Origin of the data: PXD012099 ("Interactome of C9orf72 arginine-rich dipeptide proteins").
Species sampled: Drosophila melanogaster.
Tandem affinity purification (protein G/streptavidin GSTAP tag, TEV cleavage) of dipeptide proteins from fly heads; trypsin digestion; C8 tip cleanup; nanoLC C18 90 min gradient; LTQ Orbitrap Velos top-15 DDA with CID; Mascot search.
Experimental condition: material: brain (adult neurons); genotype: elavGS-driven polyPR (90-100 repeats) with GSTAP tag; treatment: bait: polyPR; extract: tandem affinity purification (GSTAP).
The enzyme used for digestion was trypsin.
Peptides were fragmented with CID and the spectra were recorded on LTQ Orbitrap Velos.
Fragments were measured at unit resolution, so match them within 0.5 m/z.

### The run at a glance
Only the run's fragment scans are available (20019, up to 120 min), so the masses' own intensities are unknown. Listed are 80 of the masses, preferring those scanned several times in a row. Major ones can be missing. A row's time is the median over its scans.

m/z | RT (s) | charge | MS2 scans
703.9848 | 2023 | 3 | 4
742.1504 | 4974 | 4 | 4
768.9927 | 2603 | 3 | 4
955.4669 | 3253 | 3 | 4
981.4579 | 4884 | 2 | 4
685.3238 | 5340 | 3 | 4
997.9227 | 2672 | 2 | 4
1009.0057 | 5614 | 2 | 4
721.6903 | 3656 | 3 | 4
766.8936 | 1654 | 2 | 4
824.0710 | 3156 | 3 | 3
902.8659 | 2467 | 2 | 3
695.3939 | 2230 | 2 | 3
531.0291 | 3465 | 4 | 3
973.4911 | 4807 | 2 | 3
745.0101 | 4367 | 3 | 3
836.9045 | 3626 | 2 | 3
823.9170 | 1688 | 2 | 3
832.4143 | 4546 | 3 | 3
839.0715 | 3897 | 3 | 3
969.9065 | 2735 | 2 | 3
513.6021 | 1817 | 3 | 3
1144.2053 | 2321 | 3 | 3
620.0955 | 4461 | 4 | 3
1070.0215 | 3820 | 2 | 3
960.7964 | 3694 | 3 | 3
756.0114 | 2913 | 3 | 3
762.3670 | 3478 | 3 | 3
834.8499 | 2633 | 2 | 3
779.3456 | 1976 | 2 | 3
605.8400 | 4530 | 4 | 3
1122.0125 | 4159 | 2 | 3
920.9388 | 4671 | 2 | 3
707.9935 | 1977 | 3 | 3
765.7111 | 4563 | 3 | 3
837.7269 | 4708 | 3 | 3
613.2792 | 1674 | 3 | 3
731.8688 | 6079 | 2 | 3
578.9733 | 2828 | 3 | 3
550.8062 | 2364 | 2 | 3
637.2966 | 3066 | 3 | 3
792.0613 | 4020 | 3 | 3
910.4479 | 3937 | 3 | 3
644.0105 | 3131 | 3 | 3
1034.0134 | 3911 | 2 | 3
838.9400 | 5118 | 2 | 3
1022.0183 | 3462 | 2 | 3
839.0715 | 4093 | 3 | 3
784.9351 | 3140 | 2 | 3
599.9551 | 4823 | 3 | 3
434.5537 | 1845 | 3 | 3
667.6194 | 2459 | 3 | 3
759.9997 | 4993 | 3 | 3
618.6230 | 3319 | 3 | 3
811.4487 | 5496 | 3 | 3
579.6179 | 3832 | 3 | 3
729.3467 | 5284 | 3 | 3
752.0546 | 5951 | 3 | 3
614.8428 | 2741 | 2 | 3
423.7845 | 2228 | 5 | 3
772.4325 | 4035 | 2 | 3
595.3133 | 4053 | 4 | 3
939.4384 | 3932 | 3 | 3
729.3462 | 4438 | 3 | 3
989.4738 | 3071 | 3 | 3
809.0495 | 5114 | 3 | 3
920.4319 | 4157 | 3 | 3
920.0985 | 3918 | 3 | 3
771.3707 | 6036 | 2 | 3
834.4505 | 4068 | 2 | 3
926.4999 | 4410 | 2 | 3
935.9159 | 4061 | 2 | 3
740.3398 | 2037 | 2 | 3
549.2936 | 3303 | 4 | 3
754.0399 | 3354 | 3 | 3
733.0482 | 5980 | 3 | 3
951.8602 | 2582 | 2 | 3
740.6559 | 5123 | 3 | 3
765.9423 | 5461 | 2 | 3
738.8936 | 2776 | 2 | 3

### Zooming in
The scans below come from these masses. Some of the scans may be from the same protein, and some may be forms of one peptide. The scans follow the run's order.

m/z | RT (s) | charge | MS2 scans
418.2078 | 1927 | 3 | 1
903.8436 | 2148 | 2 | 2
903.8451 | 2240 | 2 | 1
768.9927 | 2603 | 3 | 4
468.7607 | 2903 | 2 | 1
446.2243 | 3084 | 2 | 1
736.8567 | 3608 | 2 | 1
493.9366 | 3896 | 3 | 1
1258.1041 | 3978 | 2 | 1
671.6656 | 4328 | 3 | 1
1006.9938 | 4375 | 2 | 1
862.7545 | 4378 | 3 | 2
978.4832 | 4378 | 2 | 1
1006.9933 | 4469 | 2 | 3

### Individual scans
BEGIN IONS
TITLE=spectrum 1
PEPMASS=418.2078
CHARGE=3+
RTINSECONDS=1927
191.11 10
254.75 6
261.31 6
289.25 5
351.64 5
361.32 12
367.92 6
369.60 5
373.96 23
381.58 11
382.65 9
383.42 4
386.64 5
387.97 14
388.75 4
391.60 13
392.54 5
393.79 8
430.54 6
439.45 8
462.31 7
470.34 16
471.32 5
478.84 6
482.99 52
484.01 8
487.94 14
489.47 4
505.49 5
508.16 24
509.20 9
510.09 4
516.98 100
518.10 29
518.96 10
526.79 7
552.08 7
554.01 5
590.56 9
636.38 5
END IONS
Assignment: (cam)-C(cam)ASIQKFGER
Confidence in the match: 0.45
Could also be: (cam)-C(cam)ASLQKFGER, probability 0.45
Peaks accounted for, taking the likeliest candidate: {"y8 2+": 482.99, "y4": 508.16, "y3": 361.32, "y4 iso1": 509.20, "y7 2+": 439.45, "b2": 289.25, "y5": 636.38}

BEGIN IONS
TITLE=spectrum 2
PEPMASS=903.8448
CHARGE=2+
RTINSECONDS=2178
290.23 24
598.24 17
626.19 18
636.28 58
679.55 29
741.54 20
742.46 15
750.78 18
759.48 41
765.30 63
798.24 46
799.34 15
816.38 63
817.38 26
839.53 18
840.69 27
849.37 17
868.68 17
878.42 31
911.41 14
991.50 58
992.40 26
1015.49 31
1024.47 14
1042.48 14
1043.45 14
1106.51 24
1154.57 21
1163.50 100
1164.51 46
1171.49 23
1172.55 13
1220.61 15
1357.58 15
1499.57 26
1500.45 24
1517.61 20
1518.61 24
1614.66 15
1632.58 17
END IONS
Assignment: EC(cam)C(cam)H(cam)GDLLEC(cam)ADDR
Confidence in the match: 0.70
Could also be: none found
Peaks accounted for: {"y10": 1163.50, "b6": 816.38, "y6": 765.30, "y8": 991.50, "y5": 636.28, "y10 iso1": 1164.51, "b6-H2O": 798.24, "y12 2+ or b12 2+": 759.48, "y7": 878.42, "y11 2+": 679.55, "b12-H2O": 1499.57, "b6 iso1": 817.38, "y8 iso1": 992.40, "y9": 1106.51, "b12-H2O iso1": 1500.45, "y2": 290.23, "b9": 1171.49, "y12 or b12": 1517.61, "y13 2+": 839.53, "b4-H2O": 626.19, "b13": 1632.58, "y11": 1357.58, "b13-H2O": 1614.66, "b6-H2O iso1": 799.34, "b8": 1042.48, "b8-H2O": 1024.47, "b7-H2O": 911.41, "b9 iso1": 1172.55}

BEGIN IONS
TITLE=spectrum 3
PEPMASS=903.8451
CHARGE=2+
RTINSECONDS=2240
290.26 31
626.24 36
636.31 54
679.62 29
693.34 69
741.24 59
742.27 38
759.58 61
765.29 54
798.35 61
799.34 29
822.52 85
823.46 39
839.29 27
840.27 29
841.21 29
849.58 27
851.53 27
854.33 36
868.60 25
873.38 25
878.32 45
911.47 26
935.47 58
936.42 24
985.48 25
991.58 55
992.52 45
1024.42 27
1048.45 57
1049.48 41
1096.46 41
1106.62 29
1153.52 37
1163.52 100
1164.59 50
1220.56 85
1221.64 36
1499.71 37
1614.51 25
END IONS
Assignment: EC(cam)C(cam)H(cam)GDLLEC(cam)ADDR
Confidence in the match: 0.35
Could also be: EC(cam)C(cam)HGD(cam)LLEC(cam)ADDR, probability 0.15; EC(cam)C(cam)HGDLLEC(cam)AD(cam)DR, probability 0.10; EC(cam)C(cam)HGDLLE(cam)C(cam)ADDR, probability 0.10
Peaks accounted for, taking the likeliest candidate: {"y10": 1163.52, "y12 2+ or b12 2+": 759.58, "b6-H2O": 798.35, "y8": 991.58, "y5": 636.31, "y6": 765.29, "y10 iso1": 1164.59, "y7": 878.32, "b9-H2O": 1153.52, "b4-H2O": 626.24, "y2 or b2": 290.26, "y11 2+": 679.62, "b6-H2O iso1": 799.34, "y9": 1106.62, "y13 2+": 839.29, "b8-H2O": 1024.42, "b7-H2O": 911.47, "b13-H2O": 1614.51}

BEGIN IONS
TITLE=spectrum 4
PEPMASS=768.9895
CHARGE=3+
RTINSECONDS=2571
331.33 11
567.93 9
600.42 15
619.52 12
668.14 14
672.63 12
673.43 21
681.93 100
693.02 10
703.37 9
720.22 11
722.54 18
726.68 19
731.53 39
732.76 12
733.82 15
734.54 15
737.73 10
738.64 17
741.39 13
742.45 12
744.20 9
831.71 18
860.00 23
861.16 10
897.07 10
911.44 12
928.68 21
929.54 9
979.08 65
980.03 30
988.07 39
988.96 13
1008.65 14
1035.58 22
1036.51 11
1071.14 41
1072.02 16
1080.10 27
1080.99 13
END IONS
Assignment: EC(cam)C(cam)HGD(cam)LLEC(cam)ADDRADLAK
Confidence in the match: 0.20
Could also be: EC(cam)C(cam)H(cam)GDLLEC(cam)ADDRADLAK, probability 0.10; EC(cam)C(cam)HGDLLE(cam)C(cam)ADDRADLAK, probability 0.05
Peaks accounted for, taking the likeliest candidate: {"b16-H2O 2+": 979.08, "b18-H2O 2+": 1071.14, "b16 2+": 988.07, "b18 2+": 1080.10, "y15 2+": 860.00, "b17-H2O 2+": 1035.58, "y6": 673.43, "y16 2+": 928.68, "y14 2+": 831.71, "y17 2+": 1008.65, "y16 3+": 619.52, "y3": 331.33, "y10 2+": 567.93}

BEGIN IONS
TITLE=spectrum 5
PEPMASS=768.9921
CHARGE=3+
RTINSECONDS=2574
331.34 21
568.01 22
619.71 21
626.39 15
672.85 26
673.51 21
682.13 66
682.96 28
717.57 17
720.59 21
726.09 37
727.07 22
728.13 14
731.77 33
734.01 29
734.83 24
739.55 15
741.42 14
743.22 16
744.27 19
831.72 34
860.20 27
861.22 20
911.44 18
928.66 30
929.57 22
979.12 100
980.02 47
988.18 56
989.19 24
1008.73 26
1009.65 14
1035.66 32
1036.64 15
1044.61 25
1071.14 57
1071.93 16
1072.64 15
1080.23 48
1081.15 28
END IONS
Assignment: EC(cam)C(cam)H(cam)GDLLEC(cam)ADDRADLAK
Confidence in the match: 0.20
Could also be: EC(cam)C(cam)HGD(cam)LLEC(cam)ADDRADLAK, probability 0.15; EC(cam)C(cam)HGDLLE(cam)C(cam)ADDRADLAK, probability 0.10; (cam)-EC(cam)C(cam)HGDLLEC(cam)ADDRADLAK, probability 0.10
Peaks accounted for, taking the likeliest candidate: {"b16-H2O 2+": 979.12, "b18-H2O 2+": 1071.14, "b16 2+": 988.18, "b18 2+": 1080.23, "y18 3+": 726.09, "y15 2+": 831.72, "b17-H2O 2+": 1035.66, "y16 2+": 928.66, "y17 3+": 672.85, "y17 2+": 1008.73, "b17 2+": 1044.61, "y10 2+": 568.01, "y3": 331.34, "y6": 673.51}

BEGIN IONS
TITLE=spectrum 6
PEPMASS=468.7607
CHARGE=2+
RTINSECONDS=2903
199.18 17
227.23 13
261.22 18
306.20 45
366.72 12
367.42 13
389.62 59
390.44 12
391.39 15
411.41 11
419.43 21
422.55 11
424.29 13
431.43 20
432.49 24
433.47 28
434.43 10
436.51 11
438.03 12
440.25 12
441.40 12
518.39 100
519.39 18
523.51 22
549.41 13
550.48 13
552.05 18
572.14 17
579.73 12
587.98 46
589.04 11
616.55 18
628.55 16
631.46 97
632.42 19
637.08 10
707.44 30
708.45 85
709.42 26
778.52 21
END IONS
Assignment: TGFIETLR
Confidence in the match: 0.98
Could also be: none found
Peaks accounted for: {"y4": 518.39, "y5": 631.46, "y6 2+": 389.62, "b3": 306.20, "b4": 419.43, "y6": 778.52, "y5 iso1": 632.42, "y4 iso1": 519.39}

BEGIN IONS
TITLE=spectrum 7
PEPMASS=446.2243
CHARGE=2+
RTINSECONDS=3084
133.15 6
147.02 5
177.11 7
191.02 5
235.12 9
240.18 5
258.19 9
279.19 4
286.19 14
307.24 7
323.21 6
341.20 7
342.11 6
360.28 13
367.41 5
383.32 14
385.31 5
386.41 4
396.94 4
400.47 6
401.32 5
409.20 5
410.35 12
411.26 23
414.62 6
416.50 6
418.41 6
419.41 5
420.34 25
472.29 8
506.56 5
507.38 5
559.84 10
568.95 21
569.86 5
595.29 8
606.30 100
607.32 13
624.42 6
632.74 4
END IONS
Assignment: DGIWLC(cam)K
Confidence in the match: 0.99
Could also be: none found
Peaks accounted for: {"y4": 606.30, "y3": 420.34, "b3": 286.19, "y5 2+": 360.28, "y4 iso1": 607.32, "a3": 258.19, "b4": 472.29, "y2": 307.24}

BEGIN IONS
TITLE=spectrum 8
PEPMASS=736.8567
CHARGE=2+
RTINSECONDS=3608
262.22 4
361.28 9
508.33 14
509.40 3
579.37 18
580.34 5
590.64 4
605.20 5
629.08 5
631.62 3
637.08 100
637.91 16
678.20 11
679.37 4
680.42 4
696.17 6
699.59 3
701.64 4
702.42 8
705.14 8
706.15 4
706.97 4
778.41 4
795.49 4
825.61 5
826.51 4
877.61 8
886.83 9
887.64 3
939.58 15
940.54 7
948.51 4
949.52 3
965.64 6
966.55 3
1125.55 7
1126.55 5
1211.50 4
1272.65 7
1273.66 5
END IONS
Assignment: TVM(ox)E(cam)NFVAFVDK
Confidence in the match: 0.90
Could also be: none found
Peaks accounted for: {"y10 2+": 637.08, "y5": 579.37, "y8": 939.58, "y4": 508.33, "y3": 361.28, "y9": 1125.55, "y10": 1272.65, "y8 iso1": 940.54, "b8": 965.64, "y5 iso1": 580.34, "y9 iso1": 1126.55, "y7": 825.61, "y10 iso1": 1273.66, "b8-NH3": 948.51, "y2": 262.22, "b6-NH3": 778.41, "b6": 795.49, "b10": 1211.50, "b8 iso1": 966.55, "b8-NH3 iso1": 949.52, "y4 iso1": 509.40}

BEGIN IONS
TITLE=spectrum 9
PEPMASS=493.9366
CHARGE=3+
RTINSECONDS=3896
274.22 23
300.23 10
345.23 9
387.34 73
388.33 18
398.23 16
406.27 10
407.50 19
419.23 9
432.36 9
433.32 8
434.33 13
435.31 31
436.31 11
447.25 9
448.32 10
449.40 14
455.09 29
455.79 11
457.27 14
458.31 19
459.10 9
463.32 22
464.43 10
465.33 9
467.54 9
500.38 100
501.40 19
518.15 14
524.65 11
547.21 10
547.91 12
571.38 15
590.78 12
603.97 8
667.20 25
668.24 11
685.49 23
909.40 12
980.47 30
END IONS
Assignment: LGEYGFQNALIVR
Confidence in the match: 0.99
Could also be: none found
Peaks accounted for: {"y4": 500.38, "y3": 387.34, "a4": 435.31, "b9": 980.47, "y2": 274.22, "y6": 685.49, "b4": 463.32, "y7 2+": 407.50, "y4 iso1": 501.40, "y3 iso1": 388.33, "b7 2+": 398.23, "y5": 571.38, "b8": 909.40, "y10 2+": 590.78, "b10 2+": 547.21, "b3": 300.23, "b11 2+": 603.97}

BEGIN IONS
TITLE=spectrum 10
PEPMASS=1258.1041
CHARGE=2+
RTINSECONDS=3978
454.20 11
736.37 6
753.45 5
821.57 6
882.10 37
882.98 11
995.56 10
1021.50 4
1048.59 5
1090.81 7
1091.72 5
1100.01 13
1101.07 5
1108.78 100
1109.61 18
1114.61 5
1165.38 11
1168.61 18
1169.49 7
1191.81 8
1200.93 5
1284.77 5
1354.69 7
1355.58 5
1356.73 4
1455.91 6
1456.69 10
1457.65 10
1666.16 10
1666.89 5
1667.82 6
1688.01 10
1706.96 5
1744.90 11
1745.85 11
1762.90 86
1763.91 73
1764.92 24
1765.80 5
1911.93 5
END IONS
Assignment: DAIPENLPPLTADFAED(cam)KDVC(cam)K
Confidence in the match: 0.15
Could also be: DAIPENLPPLTADFAEDKD(cam)VC(cam)K, probability 0.15; DAIPENLPPLTADFAE(cam)DKDVC(cam)K, probability 0.05
Peaks accounted for, taking the likeliest candidate: {"y19 2+": 1108.78, "y15": 1762.90, "y15 iso1": 1763.91, "y15 2+": 882.10, "y9": 1168.61, "y15-H2O": 1744.90, "y20 2+": 1165.38, "y17 2+": 995.56, "y21-H2O 2+": 1191.81, "y9 iso1": 1169.49, "y11": 1354.69, "b7-NH3": 736.37, "y12": 1455.91, "y6": 821.57, "b7": 753.45, "y21 2+": 1200.93, "a16": 1666.89, "y11 iso1": 1355.58, "y8": 1021.50}

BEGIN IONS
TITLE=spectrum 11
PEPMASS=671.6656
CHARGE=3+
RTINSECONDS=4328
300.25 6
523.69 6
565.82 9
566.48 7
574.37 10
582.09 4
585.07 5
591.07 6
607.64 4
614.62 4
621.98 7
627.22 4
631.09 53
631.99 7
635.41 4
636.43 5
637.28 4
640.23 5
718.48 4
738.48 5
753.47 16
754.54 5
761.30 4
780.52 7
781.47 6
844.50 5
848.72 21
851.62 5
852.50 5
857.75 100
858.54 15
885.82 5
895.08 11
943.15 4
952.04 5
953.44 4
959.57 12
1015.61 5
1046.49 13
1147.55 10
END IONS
Assignment: DAIPENLPPLTAD(cam)FAEDK
Confidence in the match: 0.15
Could also be: DAIPENLPPLTADFAE(cam)DK, probability 0.10; DAIPENLPPLTADFAED(cam)K, probability 0.10
Peaks accounted for, taking the likeliest candidate: {"y15 2+": 857.75, "y11 2+": 631.09, "y15-H2O 2+": 848.72, "b7": 753.47, "y11-H2O 2+": 621.98, "b3": 300.25, "y7": 852.50, "b6": 640.23, "b7 iso1": 754.54, "y8": 953.44}

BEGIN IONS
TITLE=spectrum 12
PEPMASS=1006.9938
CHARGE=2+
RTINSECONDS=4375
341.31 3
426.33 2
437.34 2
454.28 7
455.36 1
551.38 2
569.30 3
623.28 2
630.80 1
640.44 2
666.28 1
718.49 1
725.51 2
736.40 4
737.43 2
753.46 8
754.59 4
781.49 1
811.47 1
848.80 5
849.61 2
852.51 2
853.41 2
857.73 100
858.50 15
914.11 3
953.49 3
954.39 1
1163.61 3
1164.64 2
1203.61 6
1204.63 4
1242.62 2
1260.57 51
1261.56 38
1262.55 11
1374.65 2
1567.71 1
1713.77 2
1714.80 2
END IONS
Assignment: DAIPENLPPLTADFAE(cam)DK
Confidence in the match: 0.35
Could also be: DAIPENLPPLTADFAED(cam)K, probability 0.35; DAIPENLPPLTAD(cam)FAEDK, probability 0.05
Peaks accounted for, taking the likeliest candidate: {"y15 2+": 857.73, "y11": 1260.57, "y11 iso1": 1261.56, "b7": 753.46, "b7-NH3": 736.40, "b7 iso1": 754.59, "y10": 1163.61, "y16 2+": 914.11, "y8": 953.49, "y7": 852.51, "y11-H2O": 1242.62, "y10 iso1": 1164.64, "b7-NH3 iso1": 737.43, "y7 iso1": 853.41, "y8 iso1": 954.39, "y5": 666.28, "y6": 781.49}

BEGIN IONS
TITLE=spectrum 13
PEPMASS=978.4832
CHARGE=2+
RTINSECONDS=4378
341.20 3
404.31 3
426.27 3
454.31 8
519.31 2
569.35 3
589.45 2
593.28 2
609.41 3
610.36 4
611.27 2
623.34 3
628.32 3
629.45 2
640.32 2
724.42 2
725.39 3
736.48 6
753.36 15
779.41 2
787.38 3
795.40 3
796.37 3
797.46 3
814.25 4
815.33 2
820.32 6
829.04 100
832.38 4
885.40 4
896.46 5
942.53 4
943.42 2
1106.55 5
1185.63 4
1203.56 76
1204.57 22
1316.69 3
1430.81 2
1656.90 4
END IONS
Assignment: DAIPENLPPLTADFAEDK
Confidence in the match: 0.99
Could also be: none found
Peaks accounted for: {"y15 2+": 829.04, "y11": 1203.56, "y11 iso1": 1204.57, "b7": 753.36, "b7-NH3": 736.48, "y8": 896.46, "y10": 1106.55, "y11-H2O": 1185.63, "b8-H2O": 832.38, "y15": 1656.90, "y16 2+": 885.40, "b6-NH3": 623.34, "y12": 1316.69, "y7": 795.40, "y5": 609.41, "a7": 725.39, "y6": 724.42, "b6": 640.32, "y11-H2O 2+": 593.28, "y13": 1430.81}

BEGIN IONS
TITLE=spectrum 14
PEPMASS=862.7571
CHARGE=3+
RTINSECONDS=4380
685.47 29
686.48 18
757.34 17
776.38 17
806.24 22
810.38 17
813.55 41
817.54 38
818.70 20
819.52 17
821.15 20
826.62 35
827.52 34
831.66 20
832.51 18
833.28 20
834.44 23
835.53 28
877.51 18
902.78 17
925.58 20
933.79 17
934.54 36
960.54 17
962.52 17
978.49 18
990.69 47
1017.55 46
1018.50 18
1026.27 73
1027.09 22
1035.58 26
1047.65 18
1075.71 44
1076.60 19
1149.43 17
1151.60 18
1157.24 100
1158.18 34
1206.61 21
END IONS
Assignment: (cam)-QNC(cam)DQFEKLGEYGFQNALIVR
Confidence in the match: 0.20
Could also be: QNC(cam)D(cam)QFEKLGEYGFQNALIVR, probability 0.10
Peaks accounted for, taking the likeliest candidate: {"b19 2+": 1157.24, "y9": 1017.55, "y7": 813.55, "y6": 685.47, "b20 2+": 1206.61, "b6-NH3": 833.28, "y9 iso1": 1018.50, "y8": 960.54}

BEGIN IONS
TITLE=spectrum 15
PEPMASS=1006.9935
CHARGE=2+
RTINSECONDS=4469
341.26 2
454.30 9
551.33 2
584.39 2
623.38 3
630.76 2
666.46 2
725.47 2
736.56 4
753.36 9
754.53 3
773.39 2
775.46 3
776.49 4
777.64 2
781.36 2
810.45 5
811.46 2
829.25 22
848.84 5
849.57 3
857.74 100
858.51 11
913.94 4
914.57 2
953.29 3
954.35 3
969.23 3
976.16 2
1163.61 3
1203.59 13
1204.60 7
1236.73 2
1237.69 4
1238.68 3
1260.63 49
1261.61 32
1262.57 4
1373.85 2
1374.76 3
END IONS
Assignment: DAIPENLPPLTADFAED(cam)K
Confidence in the match: 0.15
Could also be: DAIPENLPPLTADFAE(cam)DK, probability 0.15; DAIPENLPPLTAD(cam)FAEDK, probability 0.05
Peaks accounted for, taking the likeliest candidate: {"y15 2+": 857.74, "y11": 1260.63, "y11 iso1": 1261.61, "b7": 753.36, "y16 2+": 913.94, "y8": 953.29, "b7 iso1": 754.53, "b6-NH3": 623.38, "y10": 1163.61, "y12": 1373.85, "y5": 666.46, "y11 2+": 630.76, "a7": 725.47, "y6": 781.36}

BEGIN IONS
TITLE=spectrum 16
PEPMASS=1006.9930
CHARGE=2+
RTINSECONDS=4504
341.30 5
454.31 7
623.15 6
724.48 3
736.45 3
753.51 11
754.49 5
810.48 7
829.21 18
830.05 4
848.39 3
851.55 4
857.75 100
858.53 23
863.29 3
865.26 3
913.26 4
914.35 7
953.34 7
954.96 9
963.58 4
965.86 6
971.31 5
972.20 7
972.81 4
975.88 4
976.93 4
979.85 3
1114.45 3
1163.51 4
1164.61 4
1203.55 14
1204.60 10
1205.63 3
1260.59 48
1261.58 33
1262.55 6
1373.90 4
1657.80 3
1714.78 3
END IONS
Assignment: DAIPENLPPLTADFAED(cam)K
Confidence in the match: 0.15
Could also be: DAIPENLPPLTAD(cam)FAEDK, probability 0.10; DAIPENLPPLTADFAE(cam)DK, probability 0.10
Peaks accounted for, taking the likeliest candidate: {"y15 2+": 857.75, "y11": 1260.59, "y11 iso1": 1261.58, "b7": 753.51, "y8": 953.34, "y16 2+": 914.35, "b6-NH3": 623.15, "b7 iso1": 754.49, "y12": 1373.90, "y10": 1163.51, "b7-NH3": 736.45}

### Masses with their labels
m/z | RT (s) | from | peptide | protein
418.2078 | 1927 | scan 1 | (cam)-C(cam)ASIQKFGER (I or L uncertain) | ALB of Bos taurus, a contaminant
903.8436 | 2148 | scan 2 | EC(cam)C(cam)H(cam)GDLLEC(cam)ADDR (uncertain) | ALB of Bos taurus, a contaminant, if the peptide is right
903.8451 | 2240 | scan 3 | EC(cam)C(cam)H(cam)GDLLEC(cam)ADDR (only a guess) | ALB of Bos taurus, a contaminant, if the peptide is right
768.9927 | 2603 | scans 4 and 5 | EC(cam)C(cam)H(cam)GDLLEC(cam)ADDRADLAK (only a guess) | ALB of Bos taurus, a contaminant, if the peptide is right
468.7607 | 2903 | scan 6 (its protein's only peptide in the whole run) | TGFIETLR | TpnC25D (rests on one peptide)
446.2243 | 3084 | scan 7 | DGIWLC(cam)K | GH21596p (Q9I7J0)
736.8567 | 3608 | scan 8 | TVM(ox)E(cam)NFVAFVDK | ALB of Bos taurus, a contaminant
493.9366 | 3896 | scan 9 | LGEYGFQNALIVR | ALB of Bos taurus, a contaminant
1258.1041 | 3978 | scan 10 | DAIPENLPPLTADFAED(cam)KDVC(cam)K (only a guess) | ALB of Bos taurus, a contaminant, if the peptide is right
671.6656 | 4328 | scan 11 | DAIPENLPPLTAD(cam)FAEDK (only a guess) | ALB of Bos taurus, a contaminant, if the peptide is right
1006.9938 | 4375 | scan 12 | DAIPENLPPLTADFAE(cam)DK (only a guess) | ALB of Bos taurus, a contaminant, if the peptide is right
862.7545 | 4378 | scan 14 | (cam)-QNC(cam)DQFEKLGEYGFQNALIVR (only a guess) | ALB of Bos taurus, a contaminant, if the peptide is right
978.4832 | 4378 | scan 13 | DAIPENLPPLTADFAEDK | ALB of Bos taurus, a contaminant
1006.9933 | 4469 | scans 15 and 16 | DAIPENLPPLTADFAED(cam)K (only a guess) | ALB of Bos taurus, a contaminant, if the peptide is right

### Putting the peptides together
- Scans 1, 8, 9 and 13: 4 peptides of Albumin (ALB, P02769, Bos taurus), a common contaminant. These scans cover residues 223-232, 319-336, 421-433 and 569-580 of its 607 residues. Scans 2, 3, 4, 5, 10, 11, 12, 14, 15 and 16 may belong here too.